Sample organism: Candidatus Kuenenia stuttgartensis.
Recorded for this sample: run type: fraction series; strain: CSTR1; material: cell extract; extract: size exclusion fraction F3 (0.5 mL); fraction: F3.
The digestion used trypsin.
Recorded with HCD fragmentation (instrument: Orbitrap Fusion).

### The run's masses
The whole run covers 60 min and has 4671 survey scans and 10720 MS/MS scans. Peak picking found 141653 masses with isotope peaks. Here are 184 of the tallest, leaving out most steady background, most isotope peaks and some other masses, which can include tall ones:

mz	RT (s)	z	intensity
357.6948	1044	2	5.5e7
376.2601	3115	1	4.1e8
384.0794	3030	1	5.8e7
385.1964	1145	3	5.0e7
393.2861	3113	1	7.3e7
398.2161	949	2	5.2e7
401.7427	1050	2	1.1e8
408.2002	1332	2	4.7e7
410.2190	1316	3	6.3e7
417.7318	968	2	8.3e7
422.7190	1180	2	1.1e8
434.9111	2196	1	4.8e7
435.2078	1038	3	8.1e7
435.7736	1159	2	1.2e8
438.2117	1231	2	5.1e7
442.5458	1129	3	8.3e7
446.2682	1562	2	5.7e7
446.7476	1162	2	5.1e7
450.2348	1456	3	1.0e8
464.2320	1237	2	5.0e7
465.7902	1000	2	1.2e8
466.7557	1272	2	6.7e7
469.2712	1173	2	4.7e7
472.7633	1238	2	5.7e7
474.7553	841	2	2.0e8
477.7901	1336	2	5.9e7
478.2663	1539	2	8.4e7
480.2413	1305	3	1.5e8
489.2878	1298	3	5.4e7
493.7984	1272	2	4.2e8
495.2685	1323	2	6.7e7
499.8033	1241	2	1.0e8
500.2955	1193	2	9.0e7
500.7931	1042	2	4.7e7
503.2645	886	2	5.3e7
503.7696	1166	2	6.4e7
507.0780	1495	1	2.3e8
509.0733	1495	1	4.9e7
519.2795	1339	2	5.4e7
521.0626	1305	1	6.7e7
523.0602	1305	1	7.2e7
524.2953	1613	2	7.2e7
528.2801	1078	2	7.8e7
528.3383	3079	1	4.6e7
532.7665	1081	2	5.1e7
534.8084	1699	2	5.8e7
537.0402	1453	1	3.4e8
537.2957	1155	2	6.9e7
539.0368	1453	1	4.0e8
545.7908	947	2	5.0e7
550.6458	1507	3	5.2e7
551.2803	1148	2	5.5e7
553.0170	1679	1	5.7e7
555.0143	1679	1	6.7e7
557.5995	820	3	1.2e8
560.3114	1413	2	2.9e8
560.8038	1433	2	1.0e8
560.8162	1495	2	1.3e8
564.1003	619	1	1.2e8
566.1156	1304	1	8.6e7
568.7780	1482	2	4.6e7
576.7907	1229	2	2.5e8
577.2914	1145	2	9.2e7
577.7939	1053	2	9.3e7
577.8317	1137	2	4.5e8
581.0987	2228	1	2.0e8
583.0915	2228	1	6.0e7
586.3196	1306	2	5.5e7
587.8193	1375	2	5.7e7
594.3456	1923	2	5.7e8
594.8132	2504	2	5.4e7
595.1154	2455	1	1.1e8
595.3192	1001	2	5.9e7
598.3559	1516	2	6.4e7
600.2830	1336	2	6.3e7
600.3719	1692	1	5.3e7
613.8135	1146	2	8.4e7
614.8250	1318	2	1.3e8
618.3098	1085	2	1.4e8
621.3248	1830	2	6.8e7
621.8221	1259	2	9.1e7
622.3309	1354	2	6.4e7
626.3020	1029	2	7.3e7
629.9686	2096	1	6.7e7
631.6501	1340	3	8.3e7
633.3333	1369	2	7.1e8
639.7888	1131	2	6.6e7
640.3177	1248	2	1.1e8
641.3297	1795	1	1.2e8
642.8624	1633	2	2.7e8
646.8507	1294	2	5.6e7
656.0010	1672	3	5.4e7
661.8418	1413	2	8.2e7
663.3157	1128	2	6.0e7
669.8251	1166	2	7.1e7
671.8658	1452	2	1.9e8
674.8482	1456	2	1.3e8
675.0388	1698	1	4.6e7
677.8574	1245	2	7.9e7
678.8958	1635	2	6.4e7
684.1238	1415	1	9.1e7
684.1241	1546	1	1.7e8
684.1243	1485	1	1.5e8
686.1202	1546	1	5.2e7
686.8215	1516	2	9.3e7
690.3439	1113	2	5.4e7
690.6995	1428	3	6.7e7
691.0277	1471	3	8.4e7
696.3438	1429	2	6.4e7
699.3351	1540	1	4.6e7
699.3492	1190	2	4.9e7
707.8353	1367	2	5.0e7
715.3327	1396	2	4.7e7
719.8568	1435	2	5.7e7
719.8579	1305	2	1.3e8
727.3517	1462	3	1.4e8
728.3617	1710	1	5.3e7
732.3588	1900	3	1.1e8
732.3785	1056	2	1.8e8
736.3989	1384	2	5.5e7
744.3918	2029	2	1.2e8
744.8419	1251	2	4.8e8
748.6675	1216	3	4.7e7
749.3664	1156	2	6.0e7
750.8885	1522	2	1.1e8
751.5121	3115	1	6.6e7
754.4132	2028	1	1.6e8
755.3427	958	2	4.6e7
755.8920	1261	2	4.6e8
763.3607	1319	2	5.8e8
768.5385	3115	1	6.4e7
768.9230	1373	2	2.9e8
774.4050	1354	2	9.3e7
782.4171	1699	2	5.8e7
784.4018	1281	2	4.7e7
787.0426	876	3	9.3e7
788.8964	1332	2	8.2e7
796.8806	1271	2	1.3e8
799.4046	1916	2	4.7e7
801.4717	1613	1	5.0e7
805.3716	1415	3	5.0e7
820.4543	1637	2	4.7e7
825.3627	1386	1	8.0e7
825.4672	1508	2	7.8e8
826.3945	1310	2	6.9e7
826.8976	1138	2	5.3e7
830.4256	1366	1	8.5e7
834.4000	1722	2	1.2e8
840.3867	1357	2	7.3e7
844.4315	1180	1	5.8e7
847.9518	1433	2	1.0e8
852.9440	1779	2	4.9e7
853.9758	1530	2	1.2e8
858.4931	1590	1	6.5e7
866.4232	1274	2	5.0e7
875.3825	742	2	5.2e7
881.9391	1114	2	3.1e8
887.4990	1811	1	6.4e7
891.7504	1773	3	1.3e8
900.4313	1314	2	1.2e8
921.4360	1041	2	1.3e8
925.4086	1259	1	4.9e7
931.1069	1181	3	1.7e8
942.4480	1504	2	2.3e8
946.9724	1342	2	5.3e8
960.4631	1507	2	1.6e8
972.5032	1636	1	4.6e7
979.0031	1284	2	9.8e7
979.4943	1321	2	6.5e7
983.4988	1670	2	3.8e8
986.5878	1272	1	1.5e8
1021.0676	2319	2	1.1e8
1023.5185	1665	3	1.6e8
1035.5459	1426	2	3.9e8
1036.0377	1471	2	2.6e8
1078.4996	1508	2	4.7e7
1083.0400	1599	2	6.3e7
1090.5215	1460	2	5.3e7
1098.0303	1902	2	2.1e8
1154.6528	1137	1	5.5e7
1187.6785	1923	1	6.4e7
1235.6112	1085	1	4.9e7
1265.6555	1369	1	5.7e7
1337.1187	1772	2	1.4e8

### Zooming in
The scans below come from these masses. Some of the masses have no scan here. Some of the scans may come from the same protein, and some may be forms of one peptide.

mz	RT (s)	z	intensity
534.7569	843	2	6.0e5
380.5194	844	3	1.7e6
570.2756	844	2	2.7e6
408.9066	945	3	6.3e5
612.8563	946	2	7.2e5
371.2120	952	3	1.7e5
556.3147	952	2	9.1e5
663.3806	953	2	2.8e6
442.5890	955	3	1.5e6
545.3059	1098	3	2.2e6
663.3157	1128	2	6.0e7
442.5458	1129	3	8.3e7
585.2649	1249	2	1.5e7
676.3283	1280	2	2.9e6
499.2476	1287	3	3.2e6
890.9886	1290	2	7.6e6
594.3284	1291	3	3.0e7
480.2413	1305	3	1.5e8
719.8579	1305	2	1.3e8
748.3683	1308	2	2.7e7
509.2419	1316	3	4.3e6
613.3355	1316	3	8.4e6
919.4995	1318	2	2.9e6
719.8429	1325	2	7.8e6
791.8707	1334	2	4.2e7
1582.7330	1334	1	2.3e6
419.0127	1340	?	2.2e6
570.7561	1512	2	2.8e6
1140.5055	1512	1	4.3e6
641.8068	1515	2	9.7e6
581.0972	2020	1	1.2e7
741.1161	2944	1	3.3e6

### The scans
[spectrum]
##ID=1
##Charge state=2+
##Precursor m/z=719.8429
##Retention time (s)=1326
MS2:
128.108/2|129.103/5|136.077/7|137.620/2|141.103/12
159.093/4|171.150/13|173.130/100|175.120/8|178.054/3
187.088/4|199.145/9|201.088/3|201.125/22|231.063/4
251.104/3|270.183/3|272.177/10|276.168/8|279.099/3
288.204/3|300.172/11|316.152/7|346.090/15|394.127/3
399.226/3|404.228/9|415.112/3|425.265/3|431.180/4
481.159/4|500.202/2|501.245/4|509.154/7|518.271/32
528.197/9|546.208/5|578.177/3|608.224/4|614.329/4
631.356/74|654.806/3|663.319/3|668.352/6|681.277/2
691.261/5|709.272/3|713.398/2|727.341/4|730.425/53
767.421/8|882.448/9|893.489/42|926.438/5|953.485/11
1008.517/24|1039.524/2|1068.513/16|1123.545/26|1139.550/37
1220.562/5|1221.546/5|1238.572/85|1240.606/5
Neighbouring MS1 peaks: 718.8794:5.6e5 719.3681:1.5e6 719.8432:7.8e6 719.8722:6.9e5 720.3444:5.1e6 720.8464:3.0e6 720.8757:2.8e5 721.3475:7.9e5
Ranking:
#1 SIDDDYVLNQTR - 0.99
Marked peaks: 136.08 (Y immonium), 173.13 (a2), 175.12 (y1), 201.13 (b2), 231.06 (int. DD), 251.10 (int. DY-28), 276.17 (y2), 279.10 (int. DY), 316.15 (b3), 346.09 (int. DDD), 394.13 (int. DDY), 404.23 (y3), 431.18 (b4), 501.25 (y4-17), 509.15 (int. DDDY), 518.27 (y4), 528.20 (b5-18), 546.21 (b5), 614.33 (y5-17), 631.36 (y5), 681.28 (a6), 691.26 (b6-18), 709.27 (b6), 713.40 (y6-17), 730.43 (y6), 893.49 (y7), 1008.52 (y8), 1123.55 (y9), 1220.56 (y10-18), 1221.55 (y10-17), 1238.57 (y10)

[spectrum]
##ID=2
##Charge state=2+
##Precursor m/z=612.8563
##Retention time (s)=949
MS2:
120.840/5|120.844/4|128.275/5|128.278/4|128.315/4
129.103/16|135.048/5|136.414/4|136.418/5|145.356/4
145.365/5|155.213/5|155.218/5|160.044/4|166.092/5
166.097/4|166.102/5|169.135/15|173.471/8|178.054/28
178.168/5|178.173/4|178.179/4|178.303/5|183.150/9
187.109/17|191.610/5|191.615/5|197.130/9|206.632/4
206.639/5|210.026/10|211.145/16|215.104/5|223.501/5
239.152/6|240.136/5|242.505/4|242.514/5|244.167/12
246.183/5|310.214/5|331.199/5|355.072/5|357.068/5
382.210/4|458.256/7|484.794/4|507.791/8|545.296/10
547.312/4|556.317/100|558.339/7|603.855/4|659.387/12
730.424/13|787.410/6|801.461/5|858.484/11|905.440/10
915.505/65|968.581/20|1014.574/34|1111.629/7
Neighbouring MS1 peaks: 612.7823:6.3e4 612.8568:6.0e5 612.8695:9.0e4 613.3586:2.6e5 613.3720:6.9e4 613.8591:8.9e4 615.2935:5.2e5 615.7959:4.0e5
Ranking:
#1 IPVGGAATGTRPK - 0.99
Marked peaks: 129.10 (y1-18), 169.14 (int. PV-28), 183.15 (a2), 197.13 (int. PV), 211.15 (b2), 244.17 (y2), 310.21 (b3), 382.21 (int. PVGGA), 458.26 (y10^2+), 507.79 (y11^2+), 547.31 (y12-18^2+), 556.32 (y12^2+), 558.34 (y5), 603.86 (prec-18^2+), 659.39 (y6), 730.42 (y7), 801.46 (y8), 858.48 (y9), 915.51 (y10), 1014.57 (y11), 1111.63 (y12)

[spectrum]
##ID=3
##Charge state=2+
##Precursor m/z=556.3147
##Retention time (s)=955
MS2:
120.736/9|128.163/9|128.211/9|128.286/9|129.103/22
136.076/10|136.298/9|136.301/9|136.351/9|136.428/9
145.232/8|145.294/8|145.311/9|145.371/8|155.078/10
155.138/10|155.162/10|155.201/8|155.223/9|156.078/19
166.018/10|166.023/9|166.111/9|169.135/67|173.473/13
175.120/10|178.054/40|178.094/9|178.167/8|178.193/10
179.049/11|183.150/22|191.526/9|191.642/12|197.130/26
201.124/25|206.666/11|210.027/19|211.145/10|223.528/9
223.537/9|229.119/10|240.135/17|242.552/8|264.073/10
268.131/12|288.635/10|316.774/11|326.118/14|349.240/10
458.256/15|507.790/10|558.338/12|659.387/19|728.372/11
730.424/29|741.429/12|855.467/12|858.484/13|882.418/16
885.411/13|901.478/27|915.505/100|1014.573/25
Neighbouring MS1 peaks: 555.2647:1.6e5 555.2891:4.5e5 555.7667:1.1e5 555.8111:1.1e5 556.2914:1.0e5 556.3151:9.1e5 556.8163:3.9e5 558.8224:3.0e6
Compared with scan 2, the neutral mass is about 113.08 Da lighter. Shared peaks include scan 2's y5, y6, y7, y9, y10, y10^2+, y11 and y11^2+. Moved by the same mass: that scan's b3 to 197.13 (b2 here).
Ranking:
#1 PVGGAATGTRPK - 0.99
Marked peaks: 129.10 (y1-18), 169.14 (a2), 197.13 (b2), 458.26 (y10^2+), 507.79 (y11^2+), 558.34 (y5), 659.39 (y6), 730.42 (y7), 858.48 (y9), 915.51 (y10), 1014.57 (y11)

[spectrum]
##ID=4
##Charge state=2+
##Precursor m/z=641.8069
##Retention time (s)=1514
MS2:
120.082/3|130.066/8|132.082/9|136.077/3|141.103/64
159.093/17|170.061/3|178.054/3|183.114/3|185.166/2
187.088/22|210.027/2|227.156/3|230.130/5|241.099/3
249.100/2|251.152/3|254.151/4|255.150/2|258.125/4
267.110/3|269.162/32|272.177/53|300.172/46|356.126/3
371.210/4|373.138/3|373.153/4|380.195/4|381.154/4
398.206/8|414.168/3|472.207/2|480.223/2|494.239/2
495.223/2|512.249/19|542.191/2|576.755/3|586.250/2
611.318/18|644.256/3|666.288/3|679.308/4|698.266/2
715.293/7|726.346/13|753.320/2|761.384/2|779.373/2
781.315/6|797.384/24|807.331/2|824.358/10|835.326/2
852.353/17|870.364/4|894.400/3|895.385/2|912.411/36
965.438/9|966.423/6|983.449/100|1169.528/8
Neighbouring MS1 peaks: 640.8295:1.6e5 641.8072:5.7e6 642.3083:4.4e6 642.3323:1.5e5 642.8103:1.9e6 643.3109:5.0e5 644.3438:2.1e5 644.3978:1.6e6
Ranking:
#1 LWADADVNEHL - 0.99
Marked peaks: 159.09 (W immonium), 230.13 (int. WA-28), 249.10 (int. EH-18), 251.15 (y2-18), 258.13 (int. WA), 267.11 (int. EH), 269.16 (y2), 272.18 (a2), 300.17 (b2), 371.21 (b3), 373.14 (int. ADAD), 373.15 (int. WAD), 380.20 (y3-18), 381.15 (int. NEH), 398.21 (y3), 480.22 (int. VNEH), 494.24 (y4-18), 495.22 (y4-17), 512.25 (y4), 576.76 (y10-17^2+), 611.32 (y5), 726.35 (y6), 779.37 (y7-18), 797.38 (y7), 894.40 (y8-18), 895.39 (y8-17), 912.41 (y8), 965.44 (y9-18), 966.42 (y9-17), 983.45 (y9), 1169.53 (y10)

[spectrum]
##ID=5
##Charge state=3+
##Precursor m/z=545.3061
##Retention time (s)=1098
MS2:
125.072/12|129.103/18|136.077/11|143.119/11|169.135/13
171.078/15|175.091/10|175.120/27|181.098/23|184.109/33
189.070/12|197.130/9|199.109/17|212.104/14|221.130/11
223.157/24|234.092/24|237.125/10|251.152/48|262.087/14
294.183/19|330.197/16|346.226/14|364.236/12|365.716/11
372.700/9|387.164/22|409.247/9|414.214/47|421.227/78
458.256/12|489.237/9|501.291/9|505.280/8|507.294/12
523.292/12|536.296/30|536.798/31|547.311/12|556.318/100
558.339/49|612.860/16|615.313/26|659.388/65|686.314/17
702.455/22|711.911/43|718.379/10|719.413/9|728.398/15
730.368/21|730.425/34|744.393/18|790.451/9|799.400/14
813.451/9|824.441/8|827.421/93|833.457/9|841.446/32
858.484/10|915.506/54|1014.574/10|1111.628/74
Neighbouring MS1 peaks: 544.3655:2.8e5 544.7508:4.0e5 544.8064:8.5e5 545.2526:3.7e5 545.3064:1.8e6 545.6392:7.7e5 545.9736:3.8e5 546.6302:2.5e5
Against scan 2, this peptide measures about 409.20 Da heavier. Shared peaks include scan 2's y6, y7, y9, y10, y10^2+, y11, y12 and y12^2+. Moved by the same mass: scan 2's b3 to 719.41 (b7 here).
Ranking:
#1 NPPTIPVGGAATGTRPK - 0.99
Marked peaks: 129.10 (y1-18), 169.14 (int. PV-28), 181.10 (int. PT-18), 184.11 (a2), 197.13 (int. PV), 199.11 (int. PT), 212.10 (b2), 330.20 (y6^2+), 365.72 (y7^2+), 409.25 (int. PPTI), 458.26 (y10^2+), 505.28 (b5-18), 507.29 (y16^3+), 523.29 (b5), 547.31 (y12-18^2+), 556.32 (y12^2+), 558.34 (y5), 612.86 (y13^2+), 659.39 (y6), 711.91 (y15^2+), 719.41 (b7), 730.43 (y7), 833.46 (b9), 858.48 (y9), 915.51 (y10), 1014.57 (y11), 1111.63 (y12)

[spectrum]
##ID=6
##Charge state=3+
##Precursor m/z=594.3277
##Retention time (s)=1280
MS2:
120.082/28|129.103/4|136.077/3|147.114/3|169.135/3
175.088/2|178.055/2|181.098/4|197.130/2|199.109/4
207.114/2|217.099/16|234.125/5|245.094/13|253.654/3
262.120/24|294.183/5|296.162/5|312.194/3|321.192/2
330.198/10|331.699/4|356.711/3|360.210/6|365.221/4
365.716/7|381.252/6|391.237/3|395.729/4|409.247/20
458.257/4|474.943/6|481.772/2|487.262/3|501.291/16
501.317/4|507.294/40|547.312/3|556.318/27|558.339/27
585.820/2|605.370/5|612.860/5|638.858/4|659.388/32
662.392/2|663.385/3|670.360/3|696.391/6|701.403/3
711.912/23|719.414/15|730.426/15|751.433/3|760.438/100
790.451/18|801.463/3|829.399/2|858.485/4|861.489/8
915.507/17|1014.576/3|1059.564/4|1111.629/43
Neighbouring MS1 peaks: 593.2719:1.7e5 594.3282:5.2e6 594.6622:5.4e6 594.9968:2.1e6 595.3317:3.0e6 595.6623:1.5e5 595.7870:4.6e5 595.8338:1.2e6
Against scan 5, the neutral mass is about 147.06 Da heavier. Recurring here: that scan's y10, y10^2+, y11, y12, y12^2+, y13^2+, y15^2+ and y16^3+. Shifted by that mass: that scan's b5 to 670.36 (b6 here).
Ranking:
#1 FNPPTIPVGGAATGTRPK - 0.99
Marked peaks: 120.08 (F immonium), 129.10 (y1-18), 147.11 (y1), 169.14 (int. PV-28), 181.10 (int. PT-18), 197.13 (int. PV), 199.11 (int. PT), 234.13 (a2), 245.09 (b2-17), 262.12 (b2), 294.18 (int. PTI-18), 296.16 (int. PPT), 312.19 (int. PTI), 321.19 (y6-18^2+), 330.20 (y6^2+), 356.71 (y7-18^2+), 365.72 (y7^2+), 409.25 (int. PPTI), 458.26 (y10^2+), 474.94 (y15^3+), 501.32 (y4), 507.29 (y16^3+), 547.31 (y12-18^2+), 556.32 (y12^2+), 558.34 (y5), 605.37 (int. PPTIPV), 612.86 (y13^2+), 659.39 (y6), 663.39 (y14^2+), 670.36 (b6), 711.91 (y15^2+), 730.43 (y7), 751.43 (y16-18^2+), 760.44 (y16^2+), 801.46 (y8), 858.49 (y9), 915.51 (y10), 1014.58 (y11), 1111.63 (y12)

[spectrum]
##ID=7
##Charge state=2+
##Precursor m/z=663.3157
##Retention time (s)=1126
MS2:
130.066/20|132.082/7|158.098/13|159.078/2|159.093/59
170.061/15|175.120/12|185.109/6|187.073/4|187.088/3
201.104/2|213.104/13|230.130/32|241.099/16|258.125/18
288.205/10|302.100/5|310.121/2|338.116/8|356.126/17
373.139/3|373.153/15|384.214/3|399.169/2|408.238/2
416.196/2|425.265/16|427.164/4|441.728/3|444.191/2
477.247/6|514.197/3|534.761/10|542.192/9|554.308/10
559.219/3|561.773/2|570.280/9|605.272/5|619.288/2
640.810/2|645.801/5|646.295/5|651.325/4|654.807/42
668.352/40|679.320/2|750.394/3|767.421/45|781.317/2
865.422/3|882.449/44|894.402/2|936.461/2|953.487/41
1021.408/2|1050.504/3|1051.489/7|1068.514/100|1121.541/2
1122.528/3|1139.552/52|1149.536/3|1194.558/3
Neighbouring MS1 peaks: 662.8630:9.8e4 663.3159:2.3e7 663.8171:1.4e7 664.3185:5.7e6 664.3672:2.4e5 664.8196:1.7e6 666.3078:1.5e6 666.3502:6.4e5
Ranking:
#1 WADADVNEHLR - 0.99
Marked peaks: 159.08 (int. AD-28), 159.09 (W immonium), 175.12 (y1), 187.07 (int. AD), 230.13 (a2), 258.13 (b2), 288.21 (y2), 302.10 (int. DAD), 373.14 (int. ADAD), 373.15 (b3), 384.21 (y6^2+), 408.24 (y3-17), 416.20 (a4), 425.27 (y3), 441.73 (y7^2+), 444.19 (b4), 477.25 (y8^2+), 534.76 (y9^2+), 554.31 (y4), 559.22 (b5), 570.28 (y10^2+), 651.33 (y5-17), 654.81 (prec-17^2+), 668.35 (y5), 750.39 (y6-17), 767.42 (y6), 865.42 (y7-17), 882.45 (y7), 936.46 (y8-17), 953.49 (y8), 1021.41 (b9-17), 1050.50 (y9-18), 1051.49 (y9-17), 1068.51 (y9), 1121.54 (y10-18), 1122.53 (y10-17), 1139.55 (y10)

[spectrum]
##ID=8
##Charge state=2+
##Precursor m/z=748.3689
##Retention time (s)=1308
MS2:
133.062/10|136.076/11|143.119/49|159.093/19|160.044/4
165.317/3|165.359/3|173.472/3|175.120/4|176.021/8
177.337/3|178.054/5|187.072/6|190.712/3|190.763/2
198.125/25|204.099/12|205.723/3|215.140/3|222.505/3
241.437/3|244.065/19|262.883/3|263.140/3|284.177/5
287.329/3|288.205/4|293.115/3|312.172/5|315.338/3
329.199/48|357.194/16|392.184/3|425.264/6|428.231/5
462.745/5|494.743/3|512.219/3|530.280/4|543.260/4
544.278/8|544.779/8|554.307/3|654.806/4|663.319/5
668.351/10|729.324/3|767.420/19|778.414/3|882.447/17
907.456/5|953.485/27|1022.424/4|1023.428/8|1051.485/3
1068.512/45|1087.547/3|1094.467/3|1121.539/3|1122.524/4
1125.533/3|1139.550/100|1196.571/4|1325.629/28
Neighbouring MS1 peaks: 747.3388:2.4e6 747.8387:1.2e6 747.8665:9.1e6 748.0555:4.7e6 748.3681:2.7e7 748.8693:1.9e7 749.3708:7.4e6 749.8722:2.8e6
Relative to scan 7, the neutral mass is about 170.11 Da heavier. The peaks in common include scan 7's y3, y4, y5, y6, y7, y8, y9 and y10. Moved by the same mass: that scan's b2 to 428.23 (b3 here), b3 to 543.26 (b4 here), b5 to 729.32 (b6 here).
Ranking:
#1 (+57.02)-LWADADVNEHLR - 0.75
Marked peaks: 143.12 (a1), 159.09 (W immonium), 175.12 (y1), 187.07 (int. AD), 288.21 (y2), 329.20 (a2), 357.19 (b2), 425.26 (y3), 428.23 (b3), 543.26 (b4), 554.31 (y4), 654.81 (y11-17^2+), 663.32 (y11^2+), 668.35 (y5), 729.32 (b6), 767.42 (y6), 882.45 (y7), 953.49 (y8), 1051.49 (y9-17), 1068.51 (y9), 1121.54 (y10-18), 1122.52 (y10-17), 1139.55 (y10), 1325.63 (y11)

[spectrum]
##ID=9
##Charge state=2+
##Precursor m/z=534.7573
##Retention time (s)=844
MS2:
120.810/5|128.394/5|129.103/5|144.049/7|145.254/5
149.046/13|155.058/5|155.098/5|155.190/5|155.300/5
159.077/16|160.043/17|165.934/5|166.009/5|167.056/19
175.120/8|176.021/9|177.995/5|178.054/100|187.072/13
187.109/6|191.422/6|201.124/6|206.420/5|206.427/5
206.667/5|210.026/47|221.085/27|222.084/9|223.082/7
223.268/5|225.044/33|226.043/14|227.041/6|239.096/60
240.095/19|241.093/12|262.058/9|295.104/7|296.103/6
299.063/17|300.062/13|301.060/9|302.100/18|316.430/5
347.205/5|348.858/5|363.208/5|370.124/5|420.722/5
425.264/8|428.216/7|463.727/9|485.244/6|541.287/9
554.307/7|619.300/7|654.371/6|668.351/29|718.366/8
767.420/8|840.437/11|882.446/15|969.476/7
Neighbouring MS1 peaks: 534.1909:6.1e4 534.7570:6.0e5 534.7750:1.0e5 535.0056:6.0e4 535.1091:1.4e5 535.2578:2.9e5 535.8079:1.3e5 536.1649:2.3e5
Compared with scan 7, this peptide measures about 257.12 Da lighter. Recurring here: that scan's y1, y3, y4, y5, y6 and y7. Moved by the same mass: that scan's b4 to 187.07 (b2 here), b5 to 302.10 (b3 here).
Ranking:
#1 DADVNEHLR - 0.99
Marked peaks: 159.08 (a2), 175.12 (y1), 187.07 (b2), 302.10 (b3), 425.26 (y3), 554.31 (y4), 668.35 (y5), 767.42 (y6), 882.45 (y7)

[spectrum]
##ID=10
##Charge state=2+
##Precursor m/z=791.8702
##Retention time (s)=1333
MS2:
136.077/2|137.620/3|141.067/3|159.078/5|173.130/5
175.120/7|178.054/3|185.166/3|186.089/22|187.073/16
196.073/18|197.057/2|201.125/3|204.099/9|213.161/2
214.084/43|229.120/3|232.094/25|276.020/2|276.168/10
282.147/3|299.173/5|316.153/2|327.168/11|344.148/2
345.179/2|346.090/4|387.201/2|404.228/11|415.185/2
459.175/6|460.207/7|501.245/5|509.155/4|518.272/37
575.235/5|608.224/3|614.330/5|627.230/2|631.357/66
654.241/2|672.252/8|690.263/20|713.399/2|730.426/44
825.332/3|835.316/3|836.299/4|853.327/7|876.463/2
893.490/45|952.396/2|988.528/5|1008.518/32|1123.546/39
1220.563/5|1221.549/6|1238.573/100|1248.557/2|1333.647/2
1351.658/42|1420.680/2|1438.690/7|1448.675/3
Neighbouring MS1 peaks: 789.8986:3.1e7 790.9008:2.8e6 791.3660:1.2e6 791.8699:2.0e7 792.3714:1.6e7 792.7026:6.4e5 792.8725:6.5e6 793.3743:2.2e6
Against scan 1, the neutral mass is about 144.05 Da heavier. Shared peaks include scan 1's y3, y4, y5, y6, y7, y8, y9 and y10. Moved by the same mass: that scan's b2 to 345.18 (b3 here), b3 to 460.21 (b4 here), b4 to 575.24 (b5 here), b5 to 690.26 (b6 here), b6 to 853.33 (b7 here).
Ranking:
#1 (+57.02)-SSIDDDYVLNQTR - 0.90
Marked peaks: 136.08 (Y immonium), 173.13 (int. SI-28), 175.12 (y1), 185.17 (int. VL-28), 201.13 (int. SI), 204.10 (a2), 213.16 (int. VL), 214.08 (b2-18), 229.12 (int. ID), 232.09 (b2), 276.17 (y2), 316.15 (int. SID), 327.17 (b3-18), 344.15 (int. IDD), 345.18 (b3), 346.09 (int. DDD), 387.20 (y3-17), 404.23 (y3), 459.18 (int. IDDD), 460.21 (b4), 501.25 (y4-17), 509.16 (int. DDDY), 518.27 (y4), 575.24 (b5), 614.33 (y5-17), 631.36 (y5), 672.25 (b6-18), 690.26 (b6), 713.40 (y6-17), 730.43 (y6), 825.33 (a7), 835.32 (b7-18), 853.33 (b7), 876.46 (y7-17), 893.49 (y7), 952.40 (b8), 1008.52 (y8), 1123.55 (y9), 1220.56 (y10-18), 1221.55 (y10-17), 1238.57 (y10), 1333.65 (y11-18), 1351.66 (y11), 1420.68 (y12-18), 1438.69 (y12)

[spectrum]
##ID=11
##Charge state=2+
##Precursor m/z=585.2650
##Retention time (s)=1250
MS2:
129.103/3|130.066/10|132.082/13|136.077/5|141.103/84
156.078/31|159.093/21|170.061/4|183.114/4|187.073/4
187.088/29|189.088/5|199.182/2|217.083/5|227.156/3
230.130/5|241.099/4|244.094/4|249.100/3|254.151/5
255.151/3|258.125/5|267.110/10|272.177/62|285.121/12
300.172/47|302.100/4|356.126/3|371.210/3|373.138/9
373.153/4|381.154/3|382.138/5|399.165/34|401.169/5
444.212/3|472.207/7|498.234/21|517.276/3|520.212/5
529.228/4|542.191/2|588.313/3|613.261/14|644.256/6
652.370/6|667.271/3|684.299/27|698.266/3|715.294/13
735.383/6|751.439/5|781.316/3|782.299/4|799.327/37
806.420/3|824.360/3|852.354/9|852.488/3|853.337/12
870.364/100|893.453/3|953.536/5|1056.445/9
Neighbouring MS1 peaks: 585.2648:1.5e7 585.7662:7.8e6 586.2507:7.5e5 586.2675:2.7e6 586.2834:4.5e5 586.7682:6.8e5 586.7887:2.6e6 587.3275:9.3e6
Relative to scan 4, this peptide measures about 113.08 Da lighter. Recurring here: scan 4's b2 and b3. Moved by the same mass: that scan's y2 to 156.08 (y1 here), y3 to 285.12 (y2 here), y4 to 399.17 (y3 here), y5 to 498.23 (y4 here), y6 to 613.26 (y5 here).
Ranking:
#1 LWADADVNEH - 0.99
Marked peaks: 156.08 (y1), 159.09 (W immonium), 187.07 (int. AD), 230.13 (int. WA-28), 244.09 (int. NE), 258.13 (int. WA), 267.11 (y2-18), 272.18 (a2), 285.12 (y2), 300.17 (b2), 302.10 (int. DAD), 371.21 (b3), 373.14 (int. ADAD), 373.15 (int. WAD), 381.15 (y3-18), 382.14 (y3-17), 399.17 (y3), 401.17 (int. DADV), 498.23 (y4), 520.21 (y9-17^2+), 613.26 (y5), 667.27 (y6-17), 684.30 (y6), 781.32 (y7-18), 782.30 (y7-17), 799.33 (y7), 852.35 (y8-18), 853.34 (y8-17), 870.36 (y8), 1056.45 (y9)

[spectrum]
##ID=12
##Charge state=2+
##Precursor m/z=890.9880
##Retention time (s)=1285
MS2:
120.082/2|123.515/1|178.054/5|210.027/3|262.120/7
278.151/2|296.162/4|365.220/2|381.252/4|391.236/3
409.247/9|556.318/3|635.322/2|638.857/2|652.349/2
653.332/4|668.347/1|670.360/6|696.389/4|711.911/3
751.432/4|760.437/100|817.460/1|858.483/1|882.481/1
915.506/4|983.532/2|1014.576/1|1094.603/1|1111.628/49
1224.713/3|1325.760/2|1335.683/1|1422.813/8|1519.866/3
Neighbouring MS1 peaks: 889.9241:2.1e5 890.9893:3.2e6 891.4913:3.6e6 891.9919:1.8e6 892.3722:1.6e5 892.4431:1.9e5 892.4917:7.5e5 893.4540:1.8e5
The same neutral mass as scan 6, at another charge and at about the same time. Shared peaks include that scan's b6, y9, y10, y11, y12, y12^2+, y15^2+ and y16^2+.
Ranking:
#1 FNPPTIPVGGAATGTRPK - 0.99
Marked peaks: 120.08 (F immonium), 262.12 (b2), 278.15 (int. PPT-18), 296.16 (int. PPT), 409.25 (int. PPTI), 556.32 (y12^2+), 652.35 (b6-18), 653.33 (b6-17), 670.36 (b6), 711.91 (y15^2+), 751.43 (y16-18^2+), 760.44 (y16^2+), 817.46 (y17^2+), 858.48 (y9), 882.48 (prec-17^2+), 915.51 (y10), 1014.58 (y11), 1094.60 (y12-17), 1111.63 (y12), 1224.71 (y13), 1325.76 (y14), 1422.81 (y15), 1519.87 (y16)

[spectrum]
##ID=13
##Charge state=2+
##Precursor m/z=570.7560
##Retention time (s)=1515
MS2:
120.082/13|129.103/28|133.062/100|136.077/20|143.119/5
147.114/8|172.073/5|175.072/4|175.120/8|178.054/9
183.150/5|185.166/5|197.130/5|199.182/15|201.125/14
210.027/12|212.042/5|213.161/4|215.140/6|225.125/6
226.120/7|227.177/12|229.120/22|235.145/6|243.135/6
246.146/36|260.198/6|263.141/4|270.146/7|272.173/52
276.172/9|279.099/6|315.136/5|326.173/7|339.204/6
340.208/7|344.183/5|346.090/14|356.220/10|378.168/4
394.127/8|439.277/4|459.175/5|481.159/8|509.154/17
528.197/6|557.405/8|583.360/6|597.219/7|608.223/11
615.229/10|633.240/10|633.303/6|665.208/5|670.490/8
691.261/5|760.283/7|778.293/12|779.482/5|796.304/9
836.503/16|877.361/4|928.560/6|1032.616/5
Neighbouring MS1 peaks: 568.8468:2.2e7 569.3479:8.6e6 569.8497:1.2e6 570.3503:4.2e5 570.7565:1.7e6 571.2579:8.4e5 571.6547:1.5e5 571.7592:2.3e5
Ranking:
#1 SSIDDDYVLN - 0.99
Marked peaks: 133.06 (y1), 136.08 (Y immonium), 175.07 (b2), 229.12 (y2-17), 246.15 (y2), 270.15 (b3-18), 346.09 (int. DDD), 378.17 (int. DYV), 394.13 (int. DDY), 459.18 (int. IDDD), 509.15 (int. DDDY), 615.23 (b6-18), 633.24 (b6), 778.29 (b7-18), 796.30 (b7), 877.36 (b8-18)

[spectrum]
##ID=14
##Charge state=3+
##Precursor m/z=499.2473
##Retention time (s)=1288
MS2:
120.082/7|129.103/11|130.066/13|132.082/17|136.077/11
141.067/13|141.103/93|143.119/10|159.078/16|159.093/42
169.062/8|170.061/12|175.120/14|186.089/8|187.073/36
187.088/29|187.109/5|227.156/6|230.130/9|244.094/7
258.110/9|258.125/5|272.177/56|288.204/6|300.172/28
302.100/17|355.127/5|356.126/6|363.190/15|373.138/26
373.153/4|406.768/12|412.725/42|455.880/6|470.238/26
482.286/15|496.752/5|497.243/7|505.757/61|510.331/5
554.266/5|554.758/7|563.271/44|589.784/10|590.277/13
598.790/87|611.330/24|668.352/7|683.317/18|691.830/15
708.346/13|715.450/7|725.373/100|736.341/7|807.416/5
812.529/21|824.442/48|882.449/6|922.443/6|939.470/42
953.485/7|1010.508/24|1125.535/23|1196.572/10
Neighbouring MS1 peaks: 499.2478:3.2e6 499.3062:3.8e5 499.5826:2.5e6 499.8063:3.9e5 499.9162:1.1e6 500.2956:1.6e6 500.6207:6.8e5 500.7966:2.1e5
Against scan 4, the neutral mass is about 213.12 Da heavier. The peaks in common include scan 4's b2. Shifted by that mass: that scan's y2 to 482.29 (y3 here), y3 to 611.33 (y4 here), y4 to 725.37 (y5 here), y5 to 824.44 (y6 here), y6 to 939.47 (y7 here).
Ranking:
#1 LWADADVNEH(+57.02)LR - 0.75
Marked peaks: 159.08 (int. AD-28), 159.09 (W immonium), 175.12 (y1), 187.07 (int. AD), 230.13 (int. WA-28), 244.09 (int. NE), 258.11 (int. ADA), 258.13 (int. WA), 272.18 (a2), 288.20 (y2), 300.17 (b2), 302.10 (int. DAD), 363.19 (y5^2+), 373.14 (int. ADAD), 373.15 (int. WAD), 412.73 (y6^2+), 470.24 (y7^2+), 482.29 (y3), 496.75 (y8-18^2+), 497.24 (y8-17^2+), 505.76 (y8^2+), 554.27 (y9-18^2+), 554.76 (y9-17^2+), 563.27 (y9^2+), 589.78 (y10-18^2+), 590.28 (y10-17^2+), 598.79 (y10^2+), 611.33 (y4), 683.32 (y11-17^2+), 691.83 (y11^2+), 708.35 (y5-17), 725.37 (y5), 807.42 (y6-17), 824.44 (y6), 922.44 (y7-17), 939.47 (y7), 1010.51 (y8), 1125.54 (y9), 1196.57 (y10)

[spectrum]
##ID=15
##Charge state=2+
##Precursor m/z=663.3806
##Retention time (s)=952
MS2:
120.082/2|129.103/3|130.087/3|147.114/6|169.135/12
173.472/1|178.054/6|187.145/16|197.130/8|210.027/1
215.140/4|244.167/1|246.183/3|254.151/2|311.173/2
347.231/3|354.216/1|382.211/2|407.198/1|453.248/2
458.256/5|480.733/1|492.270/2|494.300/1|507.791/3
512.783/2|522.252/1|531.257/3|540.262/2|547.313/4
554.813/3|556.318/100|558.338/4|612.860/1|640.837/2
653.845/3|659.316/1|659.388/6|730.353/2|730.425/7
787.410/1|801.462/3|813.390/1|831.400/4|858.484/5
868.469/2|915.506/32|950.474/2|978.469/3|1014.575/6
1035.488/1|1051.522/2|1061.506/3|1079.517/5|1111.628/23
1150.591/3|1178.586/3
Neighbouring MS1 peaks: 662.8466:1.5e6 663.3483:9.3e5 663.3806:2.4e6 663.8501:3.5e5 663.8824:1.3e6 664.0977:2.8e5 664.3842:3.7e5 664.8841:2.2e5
Relative to scan 2, this peptide measures about 101.05 Da heavier. Recurring here: that scan's y8, y9, y10, y10^2+, y11, y11^2+, y12 and y12^2+.
Ranking:
#1 TIPVGGAATGTRPK - 0.99
Marked peaks: 129.10 (y1-18), 130.09 (y1-17), 147.11 (y1), 187.15 (a2), 197.13 (b2-18), 215.14 (b2), 244.17 (y2), 254.15 (int. PVG), 311.17 (int. PVGG), 382.21 (int. PVGGA), 453.25 (int. PVGGAA), 458.26 (y10^2+), 507.79 (y11^2+), 547.31 (y12-18^2+), 556.32 (y12^2+), 558.34 (y5), 612.86 (y13^2+), 659.39 (y6), 730.43 (y7), 801.46 (y8), 858.48 (y9), 915.51 (y10), 1014.58 (y11), 1111.63 (y12)

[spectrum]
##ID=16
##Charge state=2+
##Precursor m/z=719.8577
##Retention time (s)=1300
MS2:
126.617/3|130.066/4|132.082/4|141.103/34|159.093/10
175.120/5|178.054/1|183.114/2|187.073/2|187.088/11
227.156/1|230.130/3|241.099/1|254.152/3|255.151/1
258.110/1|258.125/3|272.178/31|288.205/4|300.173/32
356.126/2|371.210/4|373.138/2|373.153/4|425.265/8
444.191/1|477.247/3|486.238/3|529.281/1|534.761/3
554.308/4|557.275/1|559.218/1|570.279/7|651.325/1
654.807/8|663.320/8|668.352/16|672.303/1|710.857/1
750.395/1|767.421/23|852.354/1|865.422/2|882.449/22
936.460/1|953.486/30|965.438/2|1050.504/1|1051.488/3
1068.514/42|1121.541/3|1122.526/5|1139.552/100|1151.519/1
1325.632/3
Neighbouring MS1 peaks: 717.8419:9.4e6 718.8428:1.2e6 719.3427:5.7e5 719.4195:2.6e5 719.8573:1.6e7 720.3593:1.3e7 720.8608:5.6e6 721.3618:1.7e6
Against scan 7, the neutral mass is about 113.08 Da heavier. Recurring here: that scan's y6, y7, y8, y8^2+, y9, y9^2+, y10 and y10^2+. Moved by the same mass: scan 7's b2 to 371.21 (b3 here), b3 to 486.24 (b4 here), b4 to 557.28 (b5 here), b5 to 672.30 (b6 here).
Ranking:
#1 LWADADVNEHLR - 0.99
Marked peaks: 159.09 (W immonium), 175.12 (y1), 187.07 (int. AD), 230.13 (int. WA-28), 258.11 (int. ADA), 258.13 (int. WA), 272.18 (a2), 288.21 (y2), 300.17 (b2), 371.21 (b3), 373.14 (int. ADAD), 373.15 (int. WAD), 425.27 (y3), 444.19 (int. WADA), 477.25 (y8^2+), 486.24 (b4), 529.28 (a5), 534.76 (y9^2+), 554.31 (y4), 557.28 (b5), 570.28 (y10^2+), 651.33 (y5-17), 654.81 (y11-17^2+), 663.32 (y11^2+), 668.35 (y5), 672.30 (b6), 710.86 (prec-18^2+), 750.40 (y6-17), 767.42 (y6), 865.42 (y7-17), 882.45 (y7), 936.46 (y8-17), 953.49 (y8), 1050.50 (y9-18), 1051.49 (y9-17), 1068.51 (y9), 1121.54 (y10-18), 1122.53 (y10-17), 1139.55 (y10), 1151.52 (b10), 1325.63 (y11)

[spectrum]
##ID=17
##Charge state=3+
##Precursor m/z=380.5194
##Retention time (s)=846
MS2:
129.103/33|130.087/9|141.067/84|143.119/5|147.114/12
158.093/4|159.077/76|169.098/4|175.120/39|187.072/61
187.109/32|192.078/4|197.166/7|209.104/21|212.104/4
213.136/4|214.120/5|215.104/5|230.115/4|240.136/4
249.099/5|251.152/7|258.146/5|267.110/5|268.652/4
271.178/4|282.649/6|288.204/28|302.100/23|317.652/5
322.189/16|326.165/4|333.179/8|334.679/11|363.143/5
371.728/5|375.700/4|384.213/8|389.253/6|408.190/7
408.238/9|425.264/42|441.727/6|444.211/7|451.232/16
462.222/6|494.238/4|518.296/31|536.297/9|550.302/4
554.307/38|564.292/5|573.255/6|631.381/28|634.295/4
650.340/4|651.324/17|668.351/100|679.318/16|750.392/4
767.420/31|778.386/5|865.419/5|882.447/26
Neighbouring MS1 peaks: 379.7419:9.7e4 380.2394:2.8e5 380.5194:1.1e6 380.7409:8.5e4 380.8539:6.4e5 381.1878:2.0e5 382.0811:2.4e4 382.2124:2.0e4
Compared with scan 9, this peptide measures about 71.04 Da heavier. The two peak together, so the shorter may have broken off the longer in the ion source. Shared peaks include scan 9's y1, y3, y4, y5, y6 and y7.
Ranking:
#1 ADADVNEHLR - 0.99
Marked peaks: 158.09 (y1-17), 159.08 (a2), 175.12 (y1), 187.07 (b2), 187.11 (int. DV-28), 213.14 (y3^2+), 214.12 (int. VN), 215.10 (int. DV), 230.12 (a3), 249.10 (int. EH-18), 251.15 (int. HL), 267.11 (int. EH), 268.65 (y4-18^2+), 271.18 (y2-17), 288.20 (y2), 302.10 (int. DAD), 326.17 (y5-17^2+), 334.68 (y5^2+), 375.70 (y6-17^2+), 384.21 (y6^2+), 408.24 (y3-17), 425.26 (y3), 441.73 (y7^2+), 494.24 (int. NEHL), 536.30 (y4-18), 554.31 (y4), 650.34 (y5-18), 651.32 (y5-17), 668.35 (y5), 750.39 (y6-17), 767.42 (y6), 865.42 (y7-17), 882.45 (y7)

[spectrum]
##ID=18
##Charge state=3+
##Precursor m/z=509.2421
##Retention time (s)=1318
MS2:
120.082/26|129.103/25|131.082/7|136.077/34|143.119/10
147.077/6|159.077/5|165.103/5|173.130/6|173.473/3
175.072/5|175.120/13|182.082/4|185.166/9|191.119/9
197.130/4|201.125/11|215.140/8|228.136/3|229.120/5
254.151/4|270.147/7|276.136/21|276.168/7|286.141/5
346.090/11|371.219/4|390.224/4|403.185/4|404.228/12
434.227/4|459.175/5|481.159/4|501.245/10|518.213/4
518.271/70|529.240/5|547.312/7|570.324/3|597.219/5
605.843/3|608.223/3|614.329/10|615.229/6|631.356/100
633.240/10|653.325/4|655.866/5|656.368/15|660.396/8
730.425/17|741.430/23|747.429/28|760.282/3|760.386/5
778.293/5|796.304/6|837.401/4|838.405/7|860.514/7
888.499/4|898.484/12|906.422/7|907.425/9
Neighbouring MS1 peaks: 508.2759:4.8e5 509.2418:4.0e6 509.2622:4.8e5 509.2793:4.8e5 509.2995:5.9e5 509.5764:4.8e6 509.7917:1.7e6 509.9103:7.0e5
Against scan 10, this peptide measures about 57.02 Da lighter. The peaks in common include that scan's y1, y2, y3, y4, y5 and y6. Moved by the same mass: scan 10's b2 to 175.07, b4 to 403.19, b5 to 518.21, b6 to 633.24, b7 to 796.30.
Ranking:
#1 SSIDDDYVLNQTR - 0.99
Marked peaks: 136.08 (Y immonium), 147.08 (a2), 173.13 (int. SI-28), 175.07 (b2), 175.12 (y1), 201.13 (int. SI), 228.14 (int. LN), 229.12 (int. ID), 270.15 (b3-18), 276.17 (y2), 346.09 (int. DDD), 403.19 (b4), 404.23 (y3), 459.18 (int. IDDD), 501.25 (y4-17), 518.21 (b5), 518.27 (y4), 614.33 (y5-17), 615.23 (b6-18), 631.36 (y5), 633.24 (b6), 730.43 (y6), 778.29 (b7-18), 796.30 (b7)

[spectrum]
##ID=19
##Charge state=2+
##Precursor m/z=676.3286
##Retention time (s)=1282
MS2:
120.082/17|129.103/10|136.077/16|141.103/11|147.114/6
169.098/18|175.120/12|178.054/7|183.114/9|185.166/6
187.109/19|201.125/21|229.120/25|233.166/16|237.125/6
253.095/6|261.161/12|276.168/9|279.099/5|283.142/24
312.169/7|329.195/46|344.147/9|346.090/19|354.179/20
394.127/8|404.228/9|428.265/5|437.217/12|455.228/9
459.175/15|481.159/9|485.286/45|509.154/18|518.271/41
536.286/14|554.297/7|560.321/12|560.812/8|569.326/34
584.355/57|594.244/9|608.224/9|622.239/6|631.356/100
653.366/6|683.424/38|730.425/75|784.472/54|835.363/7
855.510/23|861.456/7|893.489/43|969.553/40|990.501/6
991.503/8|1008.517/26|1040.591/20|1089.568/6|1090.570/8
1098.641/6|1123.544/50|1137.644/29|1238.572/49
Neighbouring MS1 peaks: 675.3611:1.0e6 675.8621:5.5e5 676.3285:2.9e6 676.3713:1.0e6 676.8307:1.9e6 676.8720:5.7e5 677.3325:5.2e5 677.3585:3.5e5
Compared with scan 1, this peptide measures about 87.03 Da lighter. Recurring here: scan 1's y3, y4, y5, y6, y7, y8, y9 and y10. Moved by the same mass: that scan's b3 to 229.12 (b2 here), b4 to 344.15 (b3 here), b5 to 459.18 (b4 here), b6 to 622.24 (b5 here).
Ranking:
#1 IDDDYVLNQTR - 0.99
Marked peaks: 136.08 (Y immonium), 175.12 (y1), 201.13 (a2), 229.12 (b2), 276.17 (y2), 279.10 (int. DY), 344.15 (b3), 346.09 (int. DDD), 394.13 (int. DDY), 404.23 (y3), 459.18 (b4), 509.15 (int. DDDY), 518.27 (y4), 594.24 (a5), 622.24 (b5), 631.36 (y5), 730.43 (y6), 893.49 (y7), 990.50 (y8-18), 991.50 (y8-18 iso1), 1008.52 (y8), 1123.54 (y9), 1238.57 (y10)

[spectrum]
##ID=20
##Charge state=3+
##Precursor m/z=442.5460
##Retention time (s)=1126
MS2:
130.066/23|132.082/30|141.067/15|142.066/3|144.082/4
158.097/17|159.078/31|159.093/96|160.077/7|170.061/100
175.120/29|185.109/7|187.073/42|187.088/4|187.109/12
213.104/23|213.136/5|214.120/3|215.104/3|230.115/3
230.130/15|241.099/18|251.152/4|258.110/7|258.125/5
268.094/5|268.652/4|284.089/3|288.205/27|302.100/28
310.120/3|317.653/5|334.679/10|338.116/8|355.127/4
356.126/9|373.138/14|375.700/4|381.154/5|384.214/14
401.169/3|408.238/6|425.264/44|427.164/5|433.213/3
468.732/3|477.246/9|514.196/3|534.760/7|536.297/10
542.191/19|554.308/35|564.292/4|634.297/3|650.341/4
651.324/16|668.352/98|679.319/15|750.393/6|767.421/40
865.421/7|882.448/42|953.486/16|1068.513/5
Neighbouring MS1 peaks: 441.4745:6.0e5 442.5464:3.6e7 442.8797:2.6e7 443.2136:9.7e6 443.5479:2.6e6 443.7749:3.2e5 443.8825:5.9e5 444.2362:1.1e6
The same neutral mass as scan 7, at another charge and at about the same time. Shared peaks include that scan's y5, y6, y6^2+, y7, y8, y8^2+, y9 and y9^2+.
Ranking:
#1 WADADVNEHLR - 0.99
Marked peaks: 159.08 (int. AD-28), 159.09 (W immonium), 175.12 (y1), 187.07 (int. AD), 187.11 (int. DV-28), 213.14 (y3^2+), 214.12 (int. VN), 215.10 (int. DV), 230.13 (a2), 251.15 (int. HL), 258.11 (int. ADA), 258.13 (b2), 268.65 (y4-18^2+), 288.21 (y2), 302.10 (int. DAD), 334.68 (y5^2+), 373.14 (int. ADAD), 375.70 (y6-17^2+), 381.15 (int. NEH), 384.21 (y6^2+), 401.17 (int. DADV), 408.24 (y3-17), 425.26 (y3), 433.21 (y7-17^2+), 468.73 (y8-17^2+), 477.25 (y8^2+), 534.76 (y9^2+), 536.30 (y4-18), 554.31 (y4), 650.34 (y5-18), 651.32 (y5-17), 668.35 (y5), 750.39 (y6-17), 767.42 (y6), 865.42 (y7-17), 882.45 (y7), 953.49 (y8), 1068.51 (y9)

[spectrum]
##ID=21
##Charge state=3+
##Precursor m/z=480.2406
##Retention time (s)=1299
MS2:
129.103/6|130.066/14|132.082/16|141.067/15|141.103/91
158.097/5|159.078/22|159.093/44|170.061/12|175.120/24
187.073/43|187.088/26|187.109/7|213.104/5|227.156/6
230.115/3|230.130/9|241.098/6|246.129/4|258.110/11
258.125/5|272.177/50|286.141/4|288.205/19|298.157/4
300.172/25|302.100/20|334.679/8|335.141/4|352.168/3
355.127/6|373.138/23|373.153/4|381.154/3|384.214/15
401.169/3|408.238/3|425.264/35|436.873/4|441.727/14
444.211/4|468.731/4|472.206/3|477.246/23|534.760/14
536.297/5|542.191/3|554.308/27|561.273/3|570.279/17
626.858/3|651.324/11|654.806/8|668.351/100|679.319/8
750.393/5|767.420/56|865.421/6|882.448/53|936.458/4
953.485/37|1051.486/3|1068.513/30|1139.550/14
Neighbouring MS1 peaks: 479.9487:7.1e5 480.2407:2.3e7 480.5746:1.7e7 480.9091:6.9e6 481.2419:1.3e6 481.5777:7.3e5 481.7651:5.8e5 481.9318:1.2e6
The same neutral mass as scan 16, in a different charge state and at about the same time. Shared peaks include that scan's y6, y7, y8, y8^2+, y9, y9^2+, y10 and y10^2+.
Ranking:
#1 LWADADVNEHLR - 0.99
Marked peaks: 159.08 (int. AD-28), 159.09 (W immonium), 175.12 (y1), 187.07 (int. AD), 230.13 (int. WA-28), 258.11 (int. ADA), 258.13 (int. WA), 272.18 (a2), 286.14 (int. ADV), 288.21 (y2), 300.17 (b2), 302.10 (int. DAD), 334.68 (y5^2+), 373.14 (int. ADAD), 373.15 (int. WAD), 381.15 (int. NEH), 384.21 (y6^2+), 401.17 (int. DADV), 408.24 (y3-17), 425.26 (y3), 441.73 (y7^2+), 468.73 (y8-17^2+), 477.25 (y8^2+), 534.76 (y9^2+), 536.30 (y4-18), 554.31 (y4), 561.27 (y10-18^2+), 570.28 (y10^2+), 651.32 (y5-17), 654.81 (y11-17^2+), 668.35 (y5), 750.39 (y6-17), 767.42 (y6), 865.42 (y7-17), 882.45 (y7), 936.46 (y8-17), 953.49 (y8), 1051.49 (y9-17), 1068.51 (y9), 1139.55 (y10)

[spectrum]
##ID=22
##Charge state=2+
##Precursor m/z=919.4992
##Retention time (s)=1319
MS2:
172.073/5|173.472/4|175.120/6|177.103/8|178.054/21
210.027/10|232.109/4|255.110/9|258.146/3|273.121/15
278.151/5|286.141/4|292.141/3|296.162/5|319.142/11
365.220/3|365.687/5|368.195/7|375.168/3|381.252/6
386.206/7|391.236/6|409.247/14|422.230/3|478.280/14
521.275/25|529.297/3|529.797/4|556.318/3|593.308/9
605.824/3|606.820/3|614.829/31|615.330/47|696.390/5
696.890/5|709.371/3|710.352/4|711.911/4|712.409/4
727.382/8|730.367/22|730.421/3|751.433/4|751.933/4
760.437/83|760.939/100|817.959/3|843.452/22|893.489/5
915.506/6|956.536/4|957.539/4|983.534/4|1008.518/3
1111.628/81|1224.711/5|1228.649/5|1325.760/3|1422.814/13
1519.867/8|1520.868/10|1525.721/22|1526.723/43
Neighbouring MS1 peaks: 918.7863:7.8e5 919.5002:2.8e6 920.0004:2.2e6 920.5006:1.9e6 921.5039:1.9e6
Compared with scan 12, the neutral mass is about 57.02 Da heavier. The peaks in common include scan 12's y12, y12^2+, y13, y14, y15, y15^2+, y16 and y16^2+. Moved by the same mass: scan 12's b2 to 319.14 (b3 here), b6 to 727.38 (b7 here).
Ranking:
#1 GFNPPTIPVGGAATGTRPK - 0.90
Marked peaks: 177.10 (a2), 278.15 (int. PPT-18), 296.16 (int. PPT), 319.14 (b3), 409.25 (int. PPTI), 556.32 (y12^2+), 709.37 (b7-18), 710.35 (b7-17), 711.91 (y15^2+), 712.41 (y7-18), 727.38 (b7), 730.42 (y7), 751.43 (y16-18^2+), 751.93 (y16-18^2+ iso1), 760.44 (y16^2+), 760.94 (y16^2+ iso1), 915.51 (y10), 1111.63 (y12), 1224.71 (y13), 1325.76 (y14), 1422.81 (y15), 1519.87 (y16), 1520.87 (y16 iso1)

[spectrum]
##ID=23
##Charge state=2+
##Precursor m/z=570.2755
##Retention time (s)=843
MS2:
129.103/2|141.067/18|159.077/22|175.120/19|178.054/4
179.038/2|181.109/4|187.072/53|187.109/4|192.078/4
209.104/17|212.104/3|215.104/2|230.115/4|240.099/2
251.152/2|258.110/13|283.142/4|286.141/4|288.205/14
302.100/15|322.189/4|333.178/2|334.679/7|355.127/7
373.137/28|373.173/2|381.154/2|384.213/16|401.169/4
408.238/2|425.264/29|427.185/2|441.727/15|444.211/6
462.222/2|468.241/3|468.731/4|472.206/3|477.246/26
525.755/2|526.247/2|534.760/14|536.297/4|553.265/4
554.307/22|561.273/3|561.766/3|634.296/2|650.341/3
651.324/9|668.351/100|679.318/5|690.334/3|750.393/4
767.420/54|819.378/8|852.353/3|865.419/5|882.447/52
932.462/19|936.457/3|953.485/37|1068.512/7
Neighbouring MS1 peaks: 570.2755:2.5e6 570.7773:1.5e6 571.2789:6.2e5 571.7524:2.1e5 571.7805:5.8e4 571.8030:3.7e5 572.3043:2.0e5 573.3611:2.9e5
Same neutral mass as scan 17, at another charge and at about the same time. The peaks in common include that scan's y3, y4, y5, y5^2+, y6, y6^2+, y7 and y7^2+.
Ranking:
#1 ADADVNEHLR - 0.99
Marked peaks: 159.08 (a2), 175.12 (y1), 187.07 (b2), 187.11 (int. DV-28), 215.10 (int. DV), 230.12 (a3), 240.10 (b3-18), 251.15 (int. HL), 258.11 (b3), 286.14 (int. ADV), 288.21 (y2), 302.10 (int. DAD), 334.68 (y5^2+), 355.13 (b4-18), 373.14 (b4), 381.15 (int. NEH), 384.21 (y6^2+), 401.17 (int. DADV), 408.24 (y3-17), 425.26 (y3), 441.73 (y7^2+), 444.21 (a5), 468.24 (y8-18^2+), 468.73 (y8-17^2+), 472.21 (b5), 477.25 (y8^2+), 525.76 (y9-18^2+), 526.25 (y9-17^2+), 534.76 (y9^2+), 536.30 (y4-18), 554.31 (y4), 561.27 (prec-18^2+), 561.77 (prec-17^2+), 650.34 (y5-18), 651.32 (y5-17), 668.35 (y5), 750.39 (y6-17), 767.42 (y6), 852.35 (b8), 865.42 (y7-17), 882.45 (y7), 936.46 (y8-17), 953.49 (y8), 1068.51 (y9)

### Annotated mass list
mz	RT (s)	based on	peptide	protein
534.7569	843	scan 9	DADVNEHLR	Cation-specific pore-forming outer membrane protein (OMP) (A0A6G7GL03)
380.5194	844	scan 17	ADADVNEHLR	Cation-specific pore-forming outer membrane protein (OMP) (A0A6G7GL03)
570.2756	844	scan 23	ADADVNEHLR	Cation-specific pore-forming outer membrane protein (OMP) (A0A6G7GL03)
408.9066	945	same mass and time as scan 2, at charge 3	IPVGGAATGTRPK	Cation-specific pore-forming outer membrane protein (OMP) (A0A6G7GL03)
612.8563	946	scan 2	IPVGGAATGTRPK	Cation-specific pore-forming outer membrane protein (OMP) (A0A6G7GL03)
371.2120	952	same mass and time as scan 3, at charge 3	PVGGAATGTRPK	Cation-specific pore-forming outer membrane protein (OMP) (A0A6G7GL03)
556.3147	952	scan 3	PVGGAATGTRPK	Cation-specific pore-forming outer membrane protein (OMP) (A0A6G7GL03)
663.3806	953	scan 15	TIPVGGAATGTRPK	Cation-specific pore-forming outer membrane protein (OMP) (A0A6G7GL03)
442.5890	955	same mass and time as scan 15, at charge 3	TIPVGGAATGTRPK	Cation-specific pore-forming outer membrane protein (OMP) (A0A6G7GL03)
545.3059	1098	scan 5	NPPTIPVGGAATGTRPK	Cation-specific pore-forming outer membrane protein (OMP) (A0A6G7GL03)
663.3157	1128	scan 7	WADADVNEHLR	Cation-specific pore-forming outer membrane protein (OMP) (A0A6G7GL03)
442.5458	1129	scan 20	WADADVNEHLR	Cation-specific pore-forming outer membrane protein (OMP) (A0A6G7GL03)
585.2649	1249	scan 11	LWADADVNEH	Cation-specific pore-forming outer membrane protein (OMP) (A0A6G7GL03)
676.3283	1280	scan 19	IDDDYVLNQTR	Cation-specific pore-forming outer membrane protein (OMP) (A0A6G7GL03)
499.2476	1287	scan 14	LWADADVNEH(+57.02)LR (uncertain)	Cation-specific pore-forming outer membrane protein (OMP) (A0A6G7GL03), if the peptide is right
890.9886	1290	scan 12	FNPPTIPVGGAATGTRPK	Cation-specific pore-forming outer membrane protein (OMP) (A0A6G7GL03)
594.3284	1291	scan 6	FNPPTIPVGGAATGTRPK	Cation-specific pore-forming outer membrane protein (OMP) (A0A6G7GL03)
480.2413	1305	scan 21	LWADADVNEHLR	Cation-specific pore-forming outer membrane protein (OMP) (A0A6G7GL03)
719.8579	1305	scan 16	LWADADVNEHLR	Cation-specific pore-forming outer membrane protein (OMP) (A0A6G7GL03)
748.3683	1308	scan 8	(+57.02)-LWADADVNEHLR (uncertain)	Cation-specific pore-forming outer membrane protein (OMP) (A0A6G7GL03), if the peptide is right
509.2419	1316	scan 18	SSIDDDYVLNQTR	Cation-specific pore-forming outer membrane protein (OMP) (A0A6G7GL03)
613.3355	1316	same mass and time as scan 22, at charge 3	GFNPPTIPVGGAATGTRPK	Cation-specific pore-forming outer membrane protein (OMP) (A0A6G7GL03)
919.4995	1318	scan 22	GFNPPTIPVGGAATGTRPK	Cation-specific pore-forming outer membrane protein (OMP) (A0A6G7GL03)
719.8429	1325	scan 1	SIDDDYVLNQTR	Cation-specific pore-forming outer membrane protein (OMP) (A0A6G7GL03)
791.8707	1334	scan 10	(+57.02)-SSIDDDYVLNQTR	Cation-specific pore-forming outer membrane protein (OMP) (A0A6G7GL03)
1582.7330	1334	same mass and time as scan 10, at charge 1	(+57.02)-SSIDDDYVLNQTR	Cation-specific pore-forming outer membrane protein (OMP) (A0A6G7GL03)
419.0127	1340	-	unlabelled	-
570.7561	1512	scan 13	SSIDDDYVLN	Cation-specific pore-forming outer membrane protein (OMP) (A0A6G7GL03)
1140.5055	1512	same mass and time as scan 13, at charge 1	SSIDDDYVLN	Cation-specific pore-forming outer membrane protein (OMP) (A0A6G7GL03)
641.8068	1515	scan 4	LWADADVNEHL	Cation-specific pore-forming outer membrane protein (OMP) (A0A6G7GL03)
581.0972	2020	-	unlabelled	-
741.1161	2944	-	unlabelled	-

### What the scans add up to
- Scans 1, 2, 3, 4, 5, 6, 7, 9, 10, 11, 12, 13, 15, 16, 17, 18, 19, 20, 21, 22 and 23: 16 peptides of Cation-specific pore-forming outer membrane protein (OMP) (KsCSTR_06200, A0A6G7GL03, Kuenenia stuttgartiensis). These scans cover residues 144-187 of its 556 residues. Scans 8 and 14 may belong here too.